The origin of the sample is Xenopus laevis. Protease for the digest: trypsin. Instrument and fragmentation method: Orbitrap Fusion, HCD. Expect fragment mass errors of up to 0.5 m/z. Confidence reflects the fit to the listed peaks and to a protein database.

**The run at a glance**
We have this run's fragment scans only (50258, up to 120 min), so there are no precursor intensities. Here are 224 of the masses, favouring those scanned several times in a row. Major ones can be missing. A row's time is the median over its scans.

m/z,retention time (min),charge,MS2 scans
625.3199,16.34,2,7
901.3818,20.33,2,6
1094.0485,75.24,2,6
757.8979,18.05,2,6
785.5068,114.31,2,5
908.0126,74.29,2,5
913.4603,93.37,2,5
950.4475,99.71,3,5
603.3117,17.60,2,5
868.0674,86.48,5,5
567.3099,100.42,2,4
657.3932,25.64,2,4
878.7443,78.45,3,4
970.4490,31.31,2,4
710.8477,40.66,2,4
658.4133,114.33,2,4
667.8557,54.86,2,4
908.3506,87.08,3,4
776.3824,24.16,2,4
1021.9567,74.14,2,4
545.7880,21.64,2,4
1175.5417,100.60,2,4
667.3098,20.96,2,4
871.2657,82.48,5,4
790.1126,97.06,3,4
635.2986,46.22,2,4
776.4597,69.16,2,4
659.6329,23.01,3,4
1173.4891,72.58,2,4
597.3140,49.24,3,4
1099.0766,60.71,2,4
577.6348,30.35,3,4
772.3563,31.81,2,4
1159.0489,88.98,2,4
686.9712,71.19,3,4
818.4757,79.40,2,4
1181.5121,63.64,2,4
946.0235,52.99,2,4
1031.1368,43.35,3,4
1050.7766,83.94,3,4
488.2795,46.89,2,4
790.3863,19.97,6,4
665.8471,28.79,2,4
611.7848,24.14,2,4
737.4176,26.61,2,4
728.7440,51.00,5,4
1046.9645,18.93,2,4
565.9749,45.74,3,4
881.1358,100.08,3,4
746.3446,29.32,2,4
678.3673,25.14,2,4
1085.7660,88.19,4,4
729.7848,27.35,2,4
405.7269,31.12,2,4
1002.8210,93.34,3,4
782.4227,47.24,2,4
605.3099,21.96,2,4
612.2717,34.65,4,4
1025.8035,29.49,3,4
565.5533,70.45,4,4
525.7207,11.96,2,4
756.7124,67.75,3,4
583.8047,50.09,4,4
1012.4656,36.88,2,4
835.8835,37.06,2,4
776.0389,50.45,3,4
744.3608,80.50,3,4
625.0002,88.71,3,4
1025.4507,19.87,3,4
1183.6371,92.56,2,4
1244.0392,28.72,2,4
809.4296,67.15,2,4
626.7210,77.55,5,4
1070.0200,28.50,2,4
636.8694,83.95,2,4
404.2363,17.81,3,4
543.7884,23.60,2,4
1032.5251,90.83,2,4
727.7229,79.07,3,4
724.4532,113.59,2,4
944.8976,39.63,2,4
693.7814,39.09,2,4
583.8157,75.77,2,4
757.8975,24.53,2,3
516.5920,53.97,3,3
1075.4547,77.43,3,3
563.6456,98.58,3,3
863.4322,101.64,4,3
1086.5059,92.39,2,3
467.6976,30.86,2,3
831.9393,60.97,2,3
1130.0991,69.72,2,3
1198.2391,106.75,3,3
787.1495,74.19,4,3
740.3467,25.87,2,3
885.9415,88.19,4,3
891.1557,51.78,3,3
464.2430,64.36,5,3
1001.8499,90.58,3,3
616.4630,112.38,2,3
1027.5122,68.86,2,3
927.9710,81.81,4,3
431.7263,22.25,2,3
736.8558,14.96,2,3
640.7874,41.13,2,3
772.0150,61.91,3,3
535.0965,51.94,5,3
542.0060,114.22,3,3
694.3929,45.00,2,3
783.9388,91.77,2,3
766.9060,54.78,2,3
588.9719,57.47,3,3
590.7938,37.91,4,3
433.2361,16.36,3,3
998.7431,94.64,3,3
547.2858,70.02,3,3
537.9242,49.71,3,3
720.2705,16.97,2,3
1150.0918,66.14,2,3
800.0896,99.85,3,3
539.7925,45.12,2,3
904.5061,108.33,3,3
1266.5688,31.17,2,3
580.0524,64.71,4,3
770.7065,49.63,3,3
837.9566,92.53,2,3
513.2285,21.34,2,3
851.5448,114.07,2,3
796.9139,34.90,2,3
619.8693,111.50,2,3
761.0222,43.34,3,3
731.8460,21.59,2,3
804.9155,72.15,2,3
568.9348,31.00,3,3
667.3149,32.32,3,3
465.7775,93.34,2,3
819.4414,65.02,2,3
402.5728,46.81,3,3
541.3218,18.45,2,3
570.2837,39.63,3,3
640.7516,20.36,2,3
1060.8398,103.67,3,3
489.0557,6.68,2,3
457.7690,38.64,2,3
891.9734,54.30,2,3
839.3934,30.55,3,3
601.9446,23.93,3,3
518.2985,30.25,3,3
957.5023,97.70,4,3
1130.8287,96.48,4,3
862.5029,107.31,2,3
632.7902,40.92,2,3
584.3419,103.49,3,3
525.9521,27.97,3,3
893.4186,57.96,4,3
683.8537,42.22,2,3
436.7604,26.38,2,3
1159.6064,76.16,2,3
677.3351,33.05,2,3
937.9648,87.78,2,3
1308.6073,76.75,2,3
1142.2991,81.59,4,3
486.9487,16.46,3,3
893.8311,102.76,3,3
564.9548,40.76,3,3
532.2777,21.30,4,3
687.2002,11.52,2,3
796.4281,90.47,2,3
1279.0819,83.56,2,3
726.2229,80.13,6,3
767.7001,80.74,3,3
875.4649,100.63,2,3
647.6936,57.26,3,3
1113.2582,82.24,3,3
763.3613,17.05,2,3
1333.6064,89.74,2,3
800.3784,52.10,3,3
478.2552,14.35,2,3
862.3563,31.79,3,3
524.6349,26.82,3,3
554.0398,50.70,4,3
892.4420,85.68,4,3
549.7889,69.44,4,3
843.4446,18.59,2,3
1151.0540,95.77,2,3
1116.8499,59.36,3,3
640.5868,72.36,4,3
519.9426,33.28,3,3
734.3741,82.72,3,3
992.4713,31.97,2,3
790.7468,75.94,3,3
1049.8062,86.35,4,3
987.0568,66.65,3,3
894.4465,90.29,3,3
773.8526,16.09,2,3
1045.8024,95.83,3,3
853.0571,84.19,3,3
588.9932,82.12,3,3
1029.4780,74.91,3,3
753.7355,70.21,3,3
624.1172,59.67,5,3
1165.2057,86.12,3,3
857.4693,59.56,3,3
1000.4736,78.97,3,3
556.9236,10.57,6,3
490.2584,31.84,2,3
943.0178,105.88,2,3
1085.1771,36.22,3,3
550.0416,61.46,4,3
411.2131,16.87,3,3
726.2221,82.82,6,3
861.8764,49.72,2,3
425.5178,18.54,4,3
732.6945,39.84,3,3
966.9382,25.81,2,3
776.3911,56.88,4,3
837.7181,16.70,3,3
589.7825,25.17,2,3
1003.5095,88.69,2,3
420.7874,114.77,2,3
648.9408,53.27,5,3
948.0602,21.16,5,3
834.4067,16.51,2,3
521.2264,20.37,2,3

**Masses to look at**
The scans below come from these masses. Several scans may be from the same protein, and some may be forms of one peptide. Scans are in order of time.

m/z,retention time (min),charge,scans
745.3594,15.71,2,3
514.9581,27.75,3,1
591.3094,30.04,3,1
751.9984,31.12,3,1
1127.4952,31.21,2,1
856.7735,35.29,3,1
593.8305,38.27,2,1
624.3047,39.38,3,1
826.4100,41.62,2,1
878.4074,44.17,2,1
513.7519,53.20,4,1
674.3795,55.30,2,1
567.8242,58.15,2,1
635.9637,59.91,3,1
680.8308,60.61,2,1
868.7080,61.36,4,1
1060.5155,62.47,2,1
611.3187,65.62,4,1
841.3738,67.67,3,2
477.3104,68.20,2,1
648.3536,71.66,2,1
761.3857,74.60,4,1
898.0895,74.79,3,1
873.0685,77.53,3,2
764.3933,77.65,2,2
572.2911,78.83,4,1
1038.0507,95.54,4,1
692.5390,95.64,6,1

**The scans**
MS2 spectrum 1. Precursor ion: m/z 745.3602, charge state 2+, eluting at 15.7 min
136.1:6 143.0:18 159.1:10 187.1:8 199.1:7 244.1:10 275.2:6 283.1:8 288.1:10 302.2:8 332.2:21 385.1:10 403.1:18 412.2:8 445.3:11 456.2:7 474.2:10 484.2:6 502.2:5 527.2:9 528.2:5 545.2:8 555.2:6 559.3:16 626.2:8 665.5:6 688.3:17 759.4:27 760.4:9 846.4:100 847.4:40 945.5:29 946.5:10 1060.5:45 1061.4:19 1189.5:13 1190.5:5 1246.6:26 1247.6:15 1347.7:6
Fragment ions: 143.0 b2+, 244.1 b3+, 275.2 y3+, 283.1 b4-H2O+, 332.2 y4+, 412.2 b5-H2O+, 445.3 y5+, 527.2 b6-H2O+, 545.2 b6+, 559.3 y6+, 626.2 b7-H2O+, 665.5 y14-H2O++, 688.3 y7+, 759.4 y8+, 760.4 y8+ isotope, 846.4 y9+, 847.4 y9+ isotope, 945.5 y10+, 946.5 y10+ isotope, 1060.5 y11+, 1061.4 y11+ isotope, 1189.5 y12+, 1190.5 y12+ isotope, 1246.6 y13+, 1247.6 y13+ isotope, 1347.7 y14+
Best candidate: AATGEDVSAENLGGAK
Confidence: 99%
Protein: methylcrotonoyl-CoA carboxylase (LOC108714206, A0A8J1MYD4)

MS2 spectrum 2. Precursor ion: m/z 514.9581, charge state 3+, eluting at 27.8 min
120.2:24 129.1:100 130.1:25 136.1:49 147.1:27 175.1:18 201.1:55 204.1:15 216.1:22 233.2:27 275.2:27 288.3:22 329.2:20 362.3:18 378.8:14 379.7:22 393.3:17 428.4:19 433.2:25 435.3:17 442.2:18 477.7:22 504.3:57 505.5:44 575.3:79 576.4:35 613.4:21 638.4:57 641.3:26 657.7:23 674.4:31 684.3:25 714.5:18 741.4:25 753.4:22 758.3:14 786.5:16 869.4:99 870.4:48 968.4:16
Fragment ions: 129.1 y1-H2O+, 147.1 y1+, 201.1 a2+, 275.2 y2+, 288.3 y6++, 362.3 y3+, 433.2 y4+, 435.3 b8++, 504.3 y5+, 575.3 y6+, 576.4 y6+ isotope, 613.4 b5+, 657.7 y13++, 674.4 y7+, 684.3 b6+, 714.5 y14++, 741.4 b7+, 869.4 b8+, 870.4 b8+ isotope, 968.4 b9+
Best candidate: DLDRIAGQVAAASKK
Confidence: 99%
Protein: Small ribosomal subunit protein eS19 (XELAEV_18003966mg, A0AA97PYN5)

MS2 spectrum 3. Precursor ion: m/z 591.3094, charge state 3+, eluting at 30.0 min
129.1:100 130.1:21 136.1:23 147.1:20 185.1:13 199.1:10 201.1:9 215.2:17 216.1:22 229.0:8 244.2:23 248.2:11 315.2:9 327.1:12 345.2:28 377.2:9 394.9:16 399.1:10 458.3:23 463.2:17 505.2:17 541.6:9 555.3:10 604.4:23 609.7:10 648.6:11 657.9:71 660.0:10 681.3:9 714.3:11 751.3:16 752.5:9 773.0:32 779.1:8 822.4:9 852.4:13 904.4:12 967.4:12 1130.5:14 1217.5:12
Fragment ions: 129.1 y1-H2O+, 136.1 immonium Y, 147.1 y1+, 199.1 b2-NH3+, 216.1 b2+, 248.2 y2+, 327.1 b3-H2O+, 345.2 b3+, 377.2 y3+, 458.3 b4+, 505.2 y4+, 555.3 b5+, 604.4 y5+, 609.7 y10++, 657.9 y11++, 714.3 y12++, 751.3 y6+, 752.5 y6+ isotope, 779.1 y13++, 852.4 y7+, 967.4 y8+, 1130.5 y9+, 1217.5 y10+
Best candidate: SKEIPSYDTFVKETK
Confidence: 99%
Protein: DnaJ homolog subfamily C member 9 (XELAEV_18034826mg, A0A974CEM3)

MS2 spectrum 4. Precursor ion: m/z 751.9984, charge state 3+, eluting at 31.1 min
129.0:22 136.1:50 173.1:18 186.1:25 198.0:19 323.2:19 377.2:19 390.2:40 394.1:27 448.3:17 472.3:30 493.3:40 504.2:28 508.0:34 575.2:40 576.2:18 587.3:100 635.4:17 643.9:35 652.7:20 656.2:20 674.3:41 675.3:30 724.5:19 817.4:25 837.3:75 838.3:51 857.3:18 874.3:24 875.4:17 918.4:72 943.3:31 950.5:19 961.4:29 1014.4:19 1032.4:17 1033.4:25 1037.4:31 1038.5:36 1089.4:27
Fragment ions: 136.1 immonium Y, 390.2 y3+, 504.2 y4+, 575.2 y5+, 576.2 y5+ isotope, 643.9 b14-H2O++, 652.7 b14++, 656.2 y6-H2O+, 674.3 y6+, 817.4 b8+, 837.3 y7+, 838.3 y7+ isotope, 857.3 b9-NH3+, 874.3 b9+, 875.4 b9+ isotope, 943.3 b10-H2O+, 950.5 y8+, 961.4 b10+, 1014.4 b11-H2O+, 1032.4 b11+, 1037.4 y9+, 1089.4 b12+
Best candidate: YEHSGDGAGSAGQSLYVANHAY
Confidence: 99%
Protein: Fructose-bisphosphate aldolase (aldoc.L, Q9PSX0)

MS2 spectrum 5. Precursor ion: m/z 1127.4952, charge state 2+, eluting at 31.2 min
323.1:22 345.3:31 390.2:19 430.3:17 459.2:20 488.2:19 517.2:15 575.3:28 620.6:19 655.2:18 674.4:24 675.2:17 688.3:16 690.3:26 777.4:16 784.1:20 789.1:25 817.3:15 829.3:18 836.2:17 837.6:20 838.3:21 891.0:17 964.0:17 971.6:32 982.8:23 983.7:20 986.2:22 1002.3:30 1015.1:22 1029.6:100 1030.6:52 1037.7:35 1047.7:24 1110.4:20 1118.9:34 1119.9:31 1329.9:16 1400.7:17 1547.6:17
The same neutral mass as scan 4, at another charge and at about the same time. The peaks in common include that scan's b8+, y3+, y5+, y6+, y7+ and y9+.
Fragment ions: 390.2 y3+, 430.3 b3+, 517.2 b4+, 575.3 y5+, 674.4 y6+, 817.3 b8+, 837.6 y7+, 1037.7 y9+, 1118.9 p-H2O++, 1400.7 b15-NH3+
Best candidate: YEHSGDGAGSAGQSLYVANHAY
Confidence: 90%
Protein: Fructose-bisphosphate aldolase (aldoc.L, Q9PSX0)

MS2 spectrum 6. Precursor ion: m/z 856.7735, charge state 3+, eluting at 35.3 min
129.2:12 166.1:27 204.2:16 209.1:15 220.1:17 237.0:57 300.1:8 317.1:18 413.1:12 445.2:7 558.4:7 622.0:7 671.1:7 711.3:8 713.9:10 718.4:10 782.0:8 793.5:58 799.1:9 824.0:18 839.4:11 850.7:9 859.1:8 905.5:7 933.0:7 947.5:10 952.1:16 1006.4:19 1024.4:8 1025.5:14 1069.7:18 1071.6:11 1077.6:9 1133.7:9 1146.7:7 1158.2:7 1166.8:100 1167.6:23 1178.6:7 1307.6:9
Fragment ions: 129.2 y1-H2O+, 204.2 y2+, 209.1 a2+, 237.0 b2+, 300.1 y3-NH3+, 317.1 y3+, 413.1 y4-NH3+, 558.4 y5+, 671.1 b18+++, 713.9 b19+++, 718.4 y13++, 782.0 b14++, 850.7 p-H2O+++, 859.1 b16-H2O++, 905.5 y8+, 947.5 b8+, 1006.4 y9+ or b18++, 1077.6 y10+, 1133.7 b10+, 1166.8 y21++, 1178.6 y11+, 1307.6 y12+
Best candidate: VHPDRVQDGEKETATAEFQILGK
Confidence: 99%
Protein: DnaJ homolog subfamily C member 9 (XELAEV_18034826mg, A0A974CEM3)

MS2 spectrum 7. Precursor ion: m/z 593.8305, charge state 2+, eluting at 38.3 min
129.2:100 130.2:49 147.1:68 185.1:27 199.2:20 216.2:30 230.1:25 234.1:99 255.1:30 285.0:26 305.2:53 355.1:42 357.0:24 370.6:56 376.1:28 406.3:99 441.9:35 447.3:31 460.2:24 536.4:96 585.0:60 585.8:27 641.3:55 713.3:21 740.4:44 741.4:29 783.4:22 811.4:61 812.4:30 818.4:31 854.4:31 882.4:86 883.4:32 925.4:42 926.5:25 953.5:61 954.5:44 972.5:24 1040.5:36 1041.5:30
Fragment ions: 147.1 y1+, 234.1 y2+, 255.1 b2-NH3+, 305.2 y3+, 370.6 b7++, 376.1 y4+, 406.3 b8++, 441.9 b9++, 447.3 y5+, 536.4 y11++, 585.0 p-H2O++, 641.3 b6+, 713.3 y8-H2O+, 740.4 b7+, 783.4 a8+, 811.4 b8+, 812.4 b8+ isotope, 882.4 b9+, 883.4 b9+ isotope, 953.5 b10+, 954.5 b10+ isotope, 1040.5 b11+, 1041.5 b11+ isotope
Best candidate: DRIAGQVAAASK
Confidence: 99%
Protein: Small ribosomal subunit protein eS19 (XELAEV_18003966mg, A0AA97PYN5)

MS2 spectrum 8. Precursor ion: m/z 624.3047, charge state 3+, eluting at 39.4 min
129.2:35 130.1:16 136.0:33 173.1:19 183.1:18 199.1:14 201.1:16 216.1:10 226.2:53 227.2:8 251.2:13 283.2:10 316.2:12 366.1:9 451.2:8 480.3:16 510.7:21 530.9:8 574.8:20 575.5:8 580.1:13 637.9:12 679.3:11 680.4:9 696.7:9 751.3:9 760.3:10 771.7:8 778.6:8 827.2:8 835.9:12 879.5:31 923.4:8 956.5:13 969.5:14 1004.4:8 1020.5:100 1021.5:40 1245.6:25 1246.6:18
Fragment ions: 136.0 immonium Y, 173.1 a2+, 183.1 b2-H2O+, 201.1 b2+, 316.2 b3+, 451.2 a4+, 510.7 y9++, 574.8 y10++, 696.7 y12++, 760.3 y7+, 778.6 y13++, 835.9 y14++, 879.5 y15++, 923.4 y8+, 1020.5 y9+, 1021.5 y9+ isotope, 1245.6 y11+, 1246.6 y11+ isotope
Best candidate: LSDYFPKPYANEEAAR
Confidence: 99%
Protein: Cytochrome c1, heme protein, mitochondrial (cyc1.L, Q7ZX80)

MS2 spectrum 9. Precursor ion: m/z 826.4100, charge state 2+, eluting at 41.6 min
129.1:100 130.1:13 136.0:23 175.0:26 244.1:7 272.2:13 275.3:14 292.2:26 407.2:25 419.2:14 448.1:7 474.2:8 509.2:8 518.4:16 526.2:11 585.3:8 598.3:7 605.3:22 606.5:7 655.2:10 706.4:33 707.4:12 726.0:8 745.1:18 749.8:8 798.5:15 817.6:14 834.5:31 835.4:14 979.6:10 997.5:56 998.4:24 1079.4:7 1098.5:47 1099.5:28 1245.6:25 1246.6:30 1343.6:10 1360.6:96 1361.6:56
Fragment ions: 175.0 y1+, 275.3 b2-NH3+, 292.2 b2+, 407.2 b3+, 518.4 y4+, 526.2 a4+, 605.3 y5+, 606.5 y5+ isotope, 655.2 b5+, 706.4 y6+, 707.4 y6+ isotope, 745.1 y12++, 817.6 p-H2O++, 834.5 y7+, 835.4 y7+ isotope, 997.5 y8+, 998.4 y8+ isotope, 1098.5 y9+, 1099.5 y9+ isotope, 1245.6 y10+, 1343.6 y11-NH3+, 1360.6 y11+, 1361.6 y11+ isotope
Best candidate: YKDFTYQTSPVFR
Confidence: 99%
Protein: methylcrotonoyl-CoA carboxylase (LOC108714206, A0A8J1MYD4)

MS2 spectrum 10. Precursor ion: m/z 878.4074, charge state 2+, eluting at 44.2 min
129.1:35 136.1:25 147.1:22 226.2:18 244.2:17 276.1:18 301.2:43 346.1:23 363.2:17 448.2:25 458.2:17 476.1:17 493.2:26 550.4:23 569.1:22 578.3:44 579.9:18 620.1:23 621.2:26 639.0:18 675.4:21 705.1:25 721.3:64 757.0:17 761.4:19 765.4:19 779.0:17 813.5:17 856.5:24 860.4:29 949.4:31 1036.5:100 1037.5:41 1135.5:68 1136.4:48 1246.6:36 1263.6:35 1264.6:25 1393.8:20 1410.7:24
Fragment ions: 129.1 y1-H2O+, 147.1 y1+, 346.1 b4+, 476.1 b5-NH3+, 493.2 b5+, 620.1 y6+, 621.2 b6+, 721.3 y7+, 949.4 y9+, 1036.5 y10+, 1037.5 y10+ isotope, 1135.5 y11+, 1263.6 y12+, 1264.6 y12+ isotope, 1410.7 y13+
Best candidate: SSGNFQVSDLTSEDAAK
Confidence: 99%
Protein: RNA polymerase II subunit B1 CTD phosphatase RPAP2 homolog (XELAEV_18023334mg, A0A974D6U9)

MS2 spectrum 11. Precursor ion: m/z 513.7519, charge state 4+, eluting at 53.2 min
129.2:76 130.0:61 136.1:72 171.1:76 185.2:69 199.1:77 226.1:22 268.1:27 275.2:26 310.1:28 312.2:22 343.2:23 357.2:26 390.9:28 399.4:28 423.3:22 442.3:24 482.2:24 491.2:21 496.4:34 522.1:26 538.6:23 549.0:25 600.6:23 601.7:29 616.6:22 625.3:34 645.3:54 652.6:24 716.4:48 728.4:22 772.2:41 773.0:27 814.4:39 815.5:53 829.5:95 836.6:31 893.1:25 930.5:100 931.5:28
Fragment ions: 129.2 y1-H2O+, 136.1 immonium Y, 268.1 b3+, 310.1 y2+, 423.3 y3+, 482.2 a5+, 625.3 y5+, 652.6 y17+++, 728.4 y12++, 772.2 y13++, 815.5 b15++, 829.5 b8+, 836.6 y14++, 893.1 y15++, 930.5 y8+, 931.5 y8+ isotope
Best candidate: PGLLESCERHFGTSDLYK
Confidence: 99%
Protein: DnaJ homolog subfamily C member 9 (XELAEV_18034826mg, A0A974CEM3)

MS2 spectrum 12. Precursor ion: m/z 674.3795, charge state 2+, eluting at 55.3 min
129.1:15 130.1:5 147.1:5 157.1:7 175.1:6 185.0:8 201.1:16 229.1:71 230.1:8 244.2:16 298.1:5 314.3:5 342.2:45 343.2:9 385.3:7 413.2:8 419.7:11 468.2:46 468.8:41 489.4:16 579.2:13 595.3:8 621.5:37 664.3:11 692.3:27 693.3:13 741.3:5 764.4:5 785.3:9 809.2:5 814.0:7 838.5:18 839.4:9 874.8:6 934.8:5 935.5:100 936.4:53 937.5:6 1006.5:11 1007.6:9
Fragment ions: 129.1 y1-H2O+, 147.1 y1+, 201.1 a2+, 229.1 b2+, 244.2 y2+, 314.3 a3+, 342.2 b3+, 385.3 a4+, 413.2 b4+, 419.7 y8++, 468.2 y9++, 741.3 y7+, 838.5 y8+, 839.4 y8+ isotope, 935.5 y9+, 936.4 y9+ isotope, 1006.5 y10+
Best candidate: VELAPPSPAEIPK
Confidence: 99%
Protein: ATP synthase subunit g (LOC121396460, A0A8J1LF57)

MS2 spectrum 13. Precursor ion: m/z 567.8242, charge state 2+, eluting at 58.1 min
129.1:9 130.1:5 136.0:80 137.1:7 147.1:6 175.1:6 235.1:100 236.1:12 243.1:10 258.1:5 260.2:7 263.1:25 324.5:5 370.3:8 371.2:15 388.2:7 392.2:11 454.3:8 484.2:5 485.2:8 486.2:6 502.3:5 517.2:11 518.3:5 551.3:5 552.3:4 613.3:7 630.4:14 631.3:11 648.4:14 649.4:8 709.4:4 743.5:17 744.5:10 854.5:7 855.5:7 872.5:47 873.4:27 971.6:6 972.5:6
Fragment ions: 129.1 y1-H2O+, 147.1 y1+, 235.1 a2+, 243.1 y2-NH3+, 260.2 y2+, 263.1 b2+, 370.3 y3-H2O+, 371.2 y3-NH3+, 388.2 y3+, 392.2 b3+, 517.2 y4+, 518.3 y4+ isotope, 613.3 y5-NH3+, 630.4 y5+, 743.5 y6+, 744.5 y6+ isotope, 854.5 y7-H2O+, 872.5 y7+, 873.4 y7+ isotope, 971.6 y8+
Best candidate: YVELLEQIK
Confidence: 99%
Protein: methylcrotonoyl-CoA carboxylase (LOC108714206, A0A8J1MYD4)

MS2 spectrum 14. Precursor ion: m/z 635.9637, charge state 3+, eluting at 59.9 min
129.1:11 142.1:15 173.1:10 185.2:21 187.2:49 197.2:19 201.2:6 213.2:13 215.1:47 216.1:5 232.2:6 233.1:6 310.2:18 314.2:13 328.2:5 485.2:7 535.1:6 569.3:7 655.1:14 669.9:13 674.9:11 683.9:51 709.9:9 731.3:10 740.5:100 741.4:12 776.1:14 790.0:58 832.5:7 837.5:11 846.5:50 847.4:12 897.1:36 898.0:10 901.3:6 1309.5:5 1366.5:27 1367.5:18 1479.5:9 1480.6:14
Fragment ions: 187.2 a2+, 197.2 b2-H2O+, 215.1 b2+, 232.2 y2+, 310.2 b3-H2O+, 328.2 b3+, 535.1 y5-H2O+, 569.3 b12++, 655.1 y13++, 674.9 y14-H2O++, 683.9 y14++, 731.3 y15-H2O++, 740.5 y15++, 790.0 y16++, 846.5 y17++, 897.1 y18++, 1309.5 y13+, 1366.5 y14+, 1367.5 y14+ isotope, 1479.5 y15+
Best candidate: ITLVIGGCHGGES[-18.0106]FAM[+15.9949]CGR
Confidence: 60%
Close rivals: ITLVIGGCHGGE[-18.0106]SFAM[+15.9949]CGR (15%)
Protein: methylcrotonoyl-CoA carboxylase (LOC108714206, A0A8J1MYD4), if the peptide is right

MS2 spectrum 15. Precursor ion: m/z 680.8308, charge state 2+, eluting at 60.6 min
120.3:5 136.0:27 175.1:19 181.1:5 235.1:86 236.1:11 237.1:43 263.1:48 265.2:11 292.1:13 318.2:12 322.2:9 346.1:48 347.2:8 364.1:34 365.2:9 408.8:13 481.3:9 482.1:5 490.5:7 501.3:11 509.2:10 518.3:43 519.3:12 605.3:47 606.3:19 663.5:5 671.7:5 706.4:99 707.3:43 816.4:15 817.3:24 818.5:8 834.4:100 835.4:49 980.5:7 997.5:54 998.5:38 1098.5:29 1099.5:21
Relative to scan 9, this peptide measures about 291.16 Da lighter. The peaks in common include that scan's y1+, y4+, y5+, y6+, y7+, y8+ and y9+. Moved by the same mass: that scan's b5+ to 364.1 (b3+ here).
Fragment ions: 136.0 immonium Y, 175.1 y1+, 235.1 a2+, 263.1 b2+, 322.2 y2+, 346.1 b3-H2O+, 364.1 b3+, 365.2 b3+ isotope, 408.8 y7-H2O++, 490.5 y8-H2O++, 501.3 y4-NH3+, 509.2 b4-H2O+, 518.3 y4+, 519.3 y4+ isotope, 605.3 y5+, 606.3 y5+ isotope, 671.7 p-H2O++, 706.4 y6+, 707.3 y6+ isotope, 816.4 y7-H2O+, 817.3 y7-NH3+, 818.5 y7-NH3+ isotope, 834.4 y7+, 835.4 y7+ isotope, 980.5 y8-NH3+, 997.5 y8+, 998.5 y8+ isotope, 1098.5 y9+, 1099.5 y9+ isotope
Best candidate: DFTYQTSPVFR
Confidence: 99%
Protein: methylcrotonoyl-CoA carboxylase (LOC108714206, A0A8J1MYD4)

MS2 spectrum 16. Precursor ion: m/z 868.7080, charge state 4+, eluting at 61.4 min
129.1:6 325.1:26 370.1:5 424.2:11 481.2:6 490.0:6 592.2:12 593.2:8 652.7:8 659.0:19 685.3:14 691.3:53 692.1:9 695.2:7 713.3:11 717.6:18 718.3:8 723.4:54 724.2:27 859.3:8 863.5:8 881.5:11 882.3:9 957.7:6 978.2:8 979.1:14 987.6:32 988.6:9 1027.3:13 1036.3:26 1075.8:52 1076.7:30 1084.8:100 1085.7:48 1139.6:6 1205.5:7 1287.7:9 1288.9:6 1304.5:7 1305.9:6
Fragment ions: 370.1 b4+, 481.2 b5-NH3+, 490.0 b10++, 659.0 y18+++, 691.3 y19+++, 695.2 b7-H2O+, 713.3 b7+, 723.4 y20+++, 863.5 b9-H2O+, 881.5 b9+, 987.6 y18++, 1027.3 y19-H2O++, 1036.3 y19++, 1075.8 y20-H2O++, 1084.8 y20++, 1205.5 b12+, 1304.5 b13+
Best candidate: QSGPQSQPAPLNVPPPAAPVLGTINDEN[+0.9840]RRPPR
Confidence: 15%
Close rivals: QSGPQSQPAPLNVPPPAAPVLGTIN[+0.9840]DENRRPPR (15%)
Protein: Protein LSM14 homolog B-A (lsm14b-a, Q68FI1), if the peptide is right

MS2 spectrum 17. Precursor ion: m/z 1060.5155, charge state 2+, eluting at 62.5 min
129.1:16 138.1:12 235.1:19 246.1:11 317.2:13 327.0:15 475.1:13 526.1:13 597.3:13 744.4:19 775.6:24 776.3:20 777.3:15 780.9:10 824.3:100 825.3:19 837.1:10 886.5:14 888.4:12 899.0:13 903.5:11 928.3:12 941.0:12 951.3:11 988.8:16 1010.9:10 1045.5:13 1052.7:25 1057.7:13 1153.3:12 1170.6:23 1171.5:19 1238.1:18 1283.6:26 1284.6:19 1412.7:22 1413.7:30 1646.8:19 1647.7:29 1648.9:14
Fragment ions: 246.1 b3+, 317.2 a4+, 327.0 b4-H2O+, 526.1 y4+, 597.3 y5+, 744.4 y6+, 775.6 y13++, 824.3 y14++, 888.4 y15++, 1170.6 y10+, 1171.5 y10+ isotope, 1283.6 y11+, 1284.6 y11+ isotope, 1412.7 y12+, 1646.8 y14+
Best candidate: SGTVEPHELNQAIFAMGYR
Confidence: 99%
Protein: EF-hand domain-containing protein (XELAEV_18047136mg, A0A974BUG2)

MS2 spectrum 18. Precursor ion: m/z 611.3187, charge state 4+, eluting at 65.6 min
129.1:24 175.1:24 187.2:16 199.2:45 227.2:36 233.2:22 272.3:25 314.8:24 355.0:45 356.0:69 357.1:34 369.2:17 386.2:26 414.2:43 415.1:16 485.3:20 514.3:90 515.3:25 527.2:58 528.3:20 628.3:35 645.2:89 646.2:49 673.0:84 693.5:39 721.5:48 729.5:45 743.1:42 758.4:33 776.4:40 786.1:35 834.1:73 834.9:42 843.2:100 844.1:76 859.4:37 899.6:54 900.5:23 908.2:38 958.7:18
Fragment ions: 129.1 a1+, 175.1 y1+, 272.3 y2+, 314.8 b6++, 369.2 y3-NH3+, 386.2 y3+, 414.2 b4+, 415.1 b4+ isotope, 514.3 y4+, 515.3 y4+ isotope, 527.2 b5+, 528.3 b5+ isotope, 628.3 b6+, 645.2 y5+, 646.2 y5+ isotope, 693.5 b12++, 721.5 y12++, 743.1 b13++, 758.4 y6+, 786.1 y13++, 843.2 b15++ or y14++, 859.4 y7+, 899.6 b16++, 908.2 y15++, 958.7 y16++
Best candidate: RAGELTEDEVERVVTIMQNPR
Confidence: 99%
Protein: Small ribosomal subunit protein uS13 (rps18.L, Q6NTT2)

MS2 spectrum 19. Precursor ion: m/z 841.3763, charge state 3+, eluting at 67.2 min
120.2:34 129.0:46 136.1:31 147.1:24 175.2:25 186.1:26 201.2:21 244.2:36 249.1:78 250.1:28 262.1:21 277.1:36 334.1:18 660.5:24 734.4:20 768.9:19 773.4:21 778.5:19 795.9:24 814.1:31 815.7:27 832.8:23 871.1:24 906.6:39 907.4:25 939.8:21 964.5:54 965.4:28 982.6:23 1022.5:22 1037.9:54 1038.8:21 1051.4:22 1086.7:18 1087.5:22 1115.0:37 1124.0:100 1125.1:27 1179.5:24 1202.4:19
Fragment ions: 120.2 immonium F, 129.0 y1-H2O+, 147.1 y1+, 249.1 a2+, 262.1 y2+, 277.1 b2+, 334.1 b3+, 832.8 y14++, 906.6 y15++, 1037.9 y17++, 1124.0 y19++
Best candidate: FEGDFDFETANAQFNREELDK
Confidence: 90%
Protein: Protein LSM14 homolog B-A (lsm14b-a, Q68FI1)

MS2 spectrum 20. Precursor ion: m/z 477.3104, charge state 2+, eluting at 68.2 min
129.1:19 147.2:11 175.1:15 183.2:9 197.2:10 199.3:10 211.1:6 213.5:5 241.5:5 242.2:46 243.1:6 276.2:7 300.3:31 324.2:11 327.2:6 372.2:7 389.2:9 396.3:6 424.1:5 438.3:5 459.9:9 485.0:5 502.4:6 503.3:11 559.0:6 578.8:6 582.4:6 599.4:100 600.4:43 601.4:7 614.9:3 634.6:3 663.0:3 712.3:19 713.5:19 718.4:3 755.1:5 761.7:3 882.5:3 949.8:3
Fragment ions: 129.1 b2+, 175.1 y1+, 242.2 b3+, 276.2 y2+, 300.3 y5++, 327.2 a4+, 372.2 y3-NH3+, 389.2 y3+, 502.4 y4+, 582.4 y5-NH3+, 599.4 y5+, 600.4 y5+ isotope, 712.3 y6+, 882.5 y8+
Best candidate: AGILPLLTR
Confidence: 99%
Protein: Armadillo repeat-containing protein 6 isoform X1 (armc6.L, A0A1L8HXI3)

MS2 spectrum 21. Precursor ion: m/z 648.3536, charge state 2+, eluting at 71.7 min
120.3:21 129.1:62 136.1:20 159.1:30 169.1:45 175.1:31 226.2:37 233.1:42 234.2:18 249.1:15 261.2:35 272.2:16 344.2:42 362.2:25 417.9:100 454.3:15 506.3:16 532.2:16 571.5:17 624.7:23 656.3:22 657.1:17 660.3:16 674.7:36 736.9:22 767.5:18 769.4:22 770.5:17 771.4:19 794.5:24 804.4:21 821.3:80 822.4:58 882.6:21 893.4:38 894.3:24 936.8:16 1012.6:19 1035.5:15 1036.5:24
Fragment ions: 120.3 immonium F, 129.1 y1-H2O+, 233.1 a2+, 261.2 y3+ or b2+, 344.2 b3-H2O+, 362.2 b3+, 804.4 y8-NH3+, 821.3 y8+, 1035.5 y10+ or b9+
Best candidate: LFTLPTFTNGGK
Confidence: 80%
Protein: Protein ZAR1-like 1.L (zar1l.L, A0A1L8HJK9), if the peptide is right

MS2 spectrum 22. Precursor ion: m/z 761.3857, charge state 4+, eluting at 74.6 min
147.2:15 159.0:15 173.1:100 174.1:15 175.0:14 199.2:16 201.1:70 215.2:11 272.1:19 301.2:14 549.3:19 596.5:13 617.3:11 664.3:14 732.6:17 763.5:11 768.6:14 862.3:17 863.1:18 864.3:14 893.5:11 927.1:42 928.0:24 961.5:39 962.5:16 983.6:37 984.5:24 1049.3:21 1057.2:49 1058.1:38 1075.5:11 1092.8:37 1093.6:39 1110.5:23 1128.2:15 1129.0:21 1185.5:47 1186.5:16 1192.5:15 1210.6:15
Fragment ions: 159.0 immonium W, 173.1 a2+, 201.1 b2+, 272.1 b3+, 549.3 y4+, 664.3 y5+, 763.5 y6+, 768.6 y13++, 862.3 y15++, 927.1 y16++, 983.6 y17++, 1057.2 y18++, 1075.5 y9-H2O+, 1092.8 y19++, 1093.6 y9+, 1128.2 y20++, 1185.5 y21++
Best candidate: SLAESWNAAFLESTAKENQTTVDVFKR
Confidence: 99%
Protein: GTP-binding protein Rheb (rheb.L, Q7ZYE5)

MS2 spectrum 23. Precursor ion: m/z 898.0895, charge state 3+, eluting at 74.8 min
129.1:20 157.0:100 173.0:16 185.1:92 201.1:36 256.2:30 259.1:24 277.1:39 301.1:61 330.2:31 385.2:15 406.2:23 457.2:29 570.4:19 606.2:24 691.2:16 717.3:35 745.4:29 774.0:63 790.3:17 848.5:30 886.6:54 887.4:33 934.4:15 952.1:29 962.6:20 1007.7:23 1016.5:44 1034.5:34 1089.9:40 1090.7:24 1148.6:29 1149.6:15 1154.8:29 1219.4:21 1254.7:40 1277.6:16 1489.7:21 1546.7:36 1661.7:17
Fragment ions: 129.1 y1-H2O+, 157.0 a2+, 185.1 b2+, 256.2 b3+, 301.1 y3+, 385.2 b4+, 457.2 y4+, 570.4 y5+, 717.3 y6+, 745.4 y13++, 774.0 y14++, 790.3 b7+, 848.5 y7+, 886.6 y16-H2O++, 952.1 y17++, 1007.7 y18-H2O++, 1016.5 y18++, 1034.5 y9+, 1089.9 y19++, 1148.6 y10+, 1149.6 y10+ isotope, 1154.8 y20++, 1219.4 y21++, 1254.7 y22++, 1277.6 y11+, 1489.7 y13+, 1546.7 y14+, 1661.7 y15+
Best candidate: ALAEEFEIQDGPDENGEMFLRPGK
Confidence: 99%
Protein: Cytochrome c1, heme protein, mitochondrial (cyc1.L, Q7ZX80)

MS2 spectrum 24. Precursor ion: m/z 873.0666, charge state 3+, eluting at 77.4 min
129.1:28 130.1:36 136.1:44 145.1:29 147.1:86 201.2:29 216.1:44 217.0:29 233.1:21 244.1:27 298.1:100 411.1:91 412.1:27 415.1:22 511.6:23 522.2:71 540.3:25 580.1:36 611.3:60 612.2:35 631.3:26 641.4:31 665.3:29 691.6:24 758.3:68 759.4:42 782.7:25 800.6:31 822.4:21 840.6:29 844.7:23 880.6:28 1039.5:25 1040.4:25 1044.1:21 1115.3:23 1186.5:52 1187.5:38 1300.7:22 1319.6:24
Fragment ions: -
Best candidate: unidentified

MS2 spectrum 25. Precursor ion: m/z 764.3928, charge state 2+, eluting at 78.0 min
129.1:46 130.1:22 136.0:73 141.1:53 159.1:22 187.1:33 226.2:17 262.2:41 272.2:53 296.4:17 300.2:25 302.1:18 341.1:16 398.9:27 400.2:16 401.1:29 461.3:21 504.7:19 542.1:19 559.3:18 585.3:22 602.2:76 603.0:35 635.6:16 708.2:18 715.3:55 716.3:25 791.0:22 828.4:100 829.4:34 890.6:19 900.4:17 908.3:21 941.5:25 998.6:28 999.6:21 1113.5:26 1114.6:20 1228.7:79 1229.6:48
Fragment ions: 159.1 immonium W, 262.2 y2+, 272.2 a2+, 300.2 b2+, 559.3 a5+, 585.3 y5-NH3+, 602.2 y5+, 603.0 y5+ isotope, 708.2 y12++, 715.3 y6+, 716.3 y6+ isotope, 828.4 y7+, 829.4 y7+ isotope, 908.3 b8-H2O+, 941.5 y8+, 998.6 y9+, 999.6 y9+ isotope, 1113.5 y10+, 1114.6 y10+ isotope, 1228.7 y11+, 1229.6 y11+ isotope
Best candidate: LWDDGIILPQDSR
Confidence: 99%
Protein: methylcrotonoyl-CoA carboxylase (LOC108714206, A0A8J1MYD4)

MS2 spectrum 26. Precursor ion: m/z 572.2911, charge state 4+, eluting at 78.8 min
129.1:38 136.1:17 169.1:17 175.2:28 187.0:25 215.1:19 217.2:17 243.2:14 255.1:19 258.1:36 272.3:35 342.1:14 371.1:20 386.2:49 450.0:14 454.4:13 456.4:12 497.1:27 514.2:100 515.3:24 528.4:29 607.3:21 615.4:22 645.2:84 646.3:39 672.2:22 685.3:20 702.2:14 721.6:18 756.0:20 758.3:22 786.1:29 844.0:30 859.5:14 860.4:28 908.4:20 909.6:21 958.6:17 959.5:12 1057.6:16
Against scan 18, the neutral mass is about 156.11 Da lighter. Recurring here: that scan's y3+, y4+, y5+, y6+, y7+, y12++, y13++ and y15++. Moved by the same mass, divided by the ion's charge: scan 18's b4+ to 258.1 (b3+ here), b5+ to 371.1 (b4+ here), b12++ to 615.4 (b11++ here).
Fragment ions: 129.1 b2+, 175.2 y1+, 255.1 y2-NH3+, 258.1 b3+, 272.3 y2+, 371.1 b4+, 386.2 y3+, 514.2 y4+, 515.3 y4+ isotope, 528.4 b10-H2O++, 607.3 y10++, 615.4 b11++, 645.2 y5+, 646.3 y5+ isotope, 672.2 y11++, 721.6 y12++, 756.0 b14-H2O++, 758.3 y6+, 786.1 y13++, 859.5 y7+, 908.4 y15++, 958.6 y8+ or y16++, 1057.6 y9+
Best candidate: AGELTEDEVERVVTIMQNPR
Confidence: 99%
Protein: Small ribosomal subunit protein uS13 (rps18.L, Q6NTT2)

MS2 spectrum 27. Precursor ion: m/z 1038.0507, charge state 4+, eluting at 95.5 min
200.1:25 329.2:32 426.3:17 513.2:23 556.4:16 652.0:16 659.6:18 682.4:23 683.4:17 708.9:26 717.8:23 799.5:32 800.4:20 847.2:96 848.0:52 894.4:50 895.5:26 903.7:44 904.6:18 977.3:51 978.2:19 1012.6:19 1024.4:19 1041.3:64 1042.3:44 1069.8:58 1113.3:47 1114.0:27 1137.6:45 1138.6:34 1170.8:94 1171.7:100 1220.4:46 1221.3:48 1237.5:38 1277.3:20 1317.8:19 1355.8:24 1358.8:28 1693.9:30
Fragment ions: 200.1 b2+, 329.2 b3+, 426.3 y4+, 513.2 b5+, 682.4 y6+, 708.9 b13-H2O++, 717.8 b13++, 799.5 b14++, 894.4 y8+, 895.5 y8+ isotope, 903.7 y16++, 977.3 y17++, 1012.6 y18++, 1024.4 b9+ or y9-NH3+, 1041.3 y19++ or y9+, 1069.8 y20++, 1113.3 y21++, 1137.6 b10+, 1138.6 b10+ isotope, 1170.8 y22++, 1220.4 y23++, 1317.8 b12-H2O+ or y36+++, 1693.9 b15-NH3+
Best candidate: AQEIAIQNRLPTVYLVDSGGAFLPLQAELFPDKQHGGR
Confidence: 99%
Protein: methylcrotonoyl-CoA carboxylase (LOC108714206, A0A8J1MYD4)

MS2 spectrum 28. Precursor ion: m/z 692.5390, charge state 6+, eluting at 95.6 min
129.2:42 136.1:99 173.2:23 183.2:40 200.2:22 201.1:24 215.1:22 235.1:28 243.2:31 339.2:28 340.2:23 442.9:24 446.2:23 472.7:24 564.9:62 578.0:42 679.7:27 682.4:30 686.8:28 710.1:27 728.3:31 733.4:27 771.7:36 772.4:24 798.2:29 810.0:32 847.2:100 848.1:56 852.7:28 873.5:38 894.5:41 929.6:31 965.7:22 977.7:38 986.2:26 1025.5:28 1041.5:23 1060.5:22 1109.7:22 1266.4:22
Fragment ions: 136.1 immonium Y, 200.2 b2+, 215.1 y2-NH3+, 578.0 y10++, 682.4 y6+, 847.2 y15++, 894.5 y8+, 1041.5 y9+, 1060.5 y20-H2O++, 1109.7 a10+
Best candidate: AQEIAIQNRLPTVYLVDSGGAFLPLQAELFPDKQHGGR via the M+1 peak
Confidence: 55%
Protein: methylcrotonoyl-CoA carboxylase (LOC108714206, A0A8J1MYD4), if the peptide is right

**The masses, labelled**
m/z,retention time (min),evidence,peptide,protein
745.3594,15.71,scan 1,AATGEDVSAENLGGAK,methylcrotonoyl-CoA carboxylase (A0A8J1MYD4)
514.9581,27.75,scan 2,DLDRIAGQVAAASKK,Small ribosomal subunit protein eS19 (A0AA97PYN5)
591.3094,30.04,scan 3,SKEIPSYDTFVKETK,DnaJ homolog subfamily C member 9 (A0A974CEM3)
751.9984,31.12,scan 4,YEHSGDGAGSAGQSLYVANHAY,aldoc.L
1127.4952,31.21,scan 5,YEHSGDGAGSAGQSLYVANHAY,aldoc.L
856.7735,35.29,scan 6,VHPDRVQDGEKETATAEFQILGK,DnaJ homolog subfamily C member 9 (A0A974CEM3)
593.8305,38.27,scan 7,DRIAGQVAAASK,Small ribosomal subunit protein eS19 (A0AA97PYN5)
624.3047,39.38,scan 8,LSDYFPKPYANEEAAR,cyc1.L
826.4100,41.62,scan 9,YKDFTYQTSPVFR,methylcrotonoyl-CoA carboxylase (A0A8J1MYD4)
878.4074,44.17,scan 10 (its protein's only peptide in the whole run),SSGNFQVSDLTSEDAAK,RNA polymerase II subunit B1 CTD phosphatase RPAP2 homolog (A0A974D6U9) (rests on one peptide)
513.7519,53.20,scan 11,PGLLESCERHFGTSDLYK,DnaJ homolog subfamily C member 9 (A0A974CEM3)
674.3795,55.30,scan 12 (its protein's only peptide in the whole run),VELAPPSPAEIPK,ATP synthase subunit g (A0A8J1LF57) (rests on one peptide)
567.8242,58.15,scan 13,YVELLEQIK,methylcrotonoyl-CoA carboxylase (A0A8J1MYD4)
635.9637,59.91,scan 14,ITLVIGGCHGGES[-18.0106]FAM[+15.9949]CGR (uncertain),"methylcrotonoyl-CoA carboxylase (A0A8J1MYD4), if the peptide is right"
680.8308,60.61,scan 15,DFTYQTSPVFR,methylcrotonoyl-CoA carboxylase (A0A8J1MYD4)
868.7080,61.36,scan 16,QSGPQSQPAPLNVPPPAAPVLGTINDEN[+0.9840]RRPPR (only a guess),"lsm14b-a, if the peptide is right"
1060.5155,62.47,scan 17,SGTVEPHELNQAIFAMGYR,EF-hand domain-containing protein (A0A974BUG2)
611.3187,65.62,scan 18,RAGELTEDEVERVVTIMQNPR,rps18.L
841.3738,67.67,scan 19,FEGDFDFETANAQFNREELDK,lsm14b-a
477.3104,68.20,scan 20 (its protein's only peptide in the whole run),AGILPLLTR,armc6.L (rests on one peptide)
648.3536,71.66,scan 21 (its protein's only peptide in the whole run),LFTLPTFTNGGK (uncertain),"zar1l.L, if the peptide is right (rests on one peptide)"
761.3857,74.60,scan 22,SLAESWNAAFLESTAKENQTTVDVFKR,rheb.L
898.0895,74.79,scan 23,ALAEEFEIQDGPDENGEMFLRPGK,cyc1.L
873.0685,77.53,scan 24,unassigned,-
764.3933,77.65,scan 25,LWDDGIILPQDSR,methylcrotonoyl-CoA carboxylase (A0A8J1MYD4)
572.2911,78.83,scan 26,AGELTEDEVERVVTIMQNPR,rps18.L
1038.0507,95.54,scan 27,AQEIAIQNRLPTVYLVDSGGAFLPLQAELFPDKQHGGR,methylcrotonoyl-CoA carboxylase (A0A8J1MYD4)
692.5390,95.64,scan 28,AQEIAIQNRLPTVYLVDSGGAFLPLQAELFPDKQHGGR via the M+1 peak (uncertain),"methylcrotonoyl-CoA carboxylase (A0A8J1MYD4), if the peptide is right"

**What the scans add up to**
- Scans 1, 9, 13, 15, 25 and 27: 6 peptides of methylcrotonoyl-CoA carboxylase (LOC108714206, A0A8J1MYD4). These scans cover residues 62-70, 161-198, 254-269, 532-544 and 559-571 of its 572 residues. Scans 14 and 28 may belong here too.
- Scans 2 and 7: 2 peptides of Small ribosomal subunit protein eS19 (XELAEV_18003966mg, A0AA97PYN5). These scans cover residues 175-189 of its 191 residues.
- Scans 3, 6 and 11: 3 peptides of DnaJ homolog subfamily C member 9 (XELAEV_18034826mg, A0A974CEM3). These scans cover residues 43-60, 84-106 and 211-225 of its 303 residues.
- Scans 8 and 23: 2 peptides of Cytochrome c1, heme protein, mitochondrial (cyc1.L, Q7ZX80). These scans cover residues 131-170 of its 309 residues.
- Scans 18 and 26: 2 peptides of Small ribosomal subunit protein uS13 (rps18.L, Q6NTT2). These scans cover residues 55-75 of its 152 residues.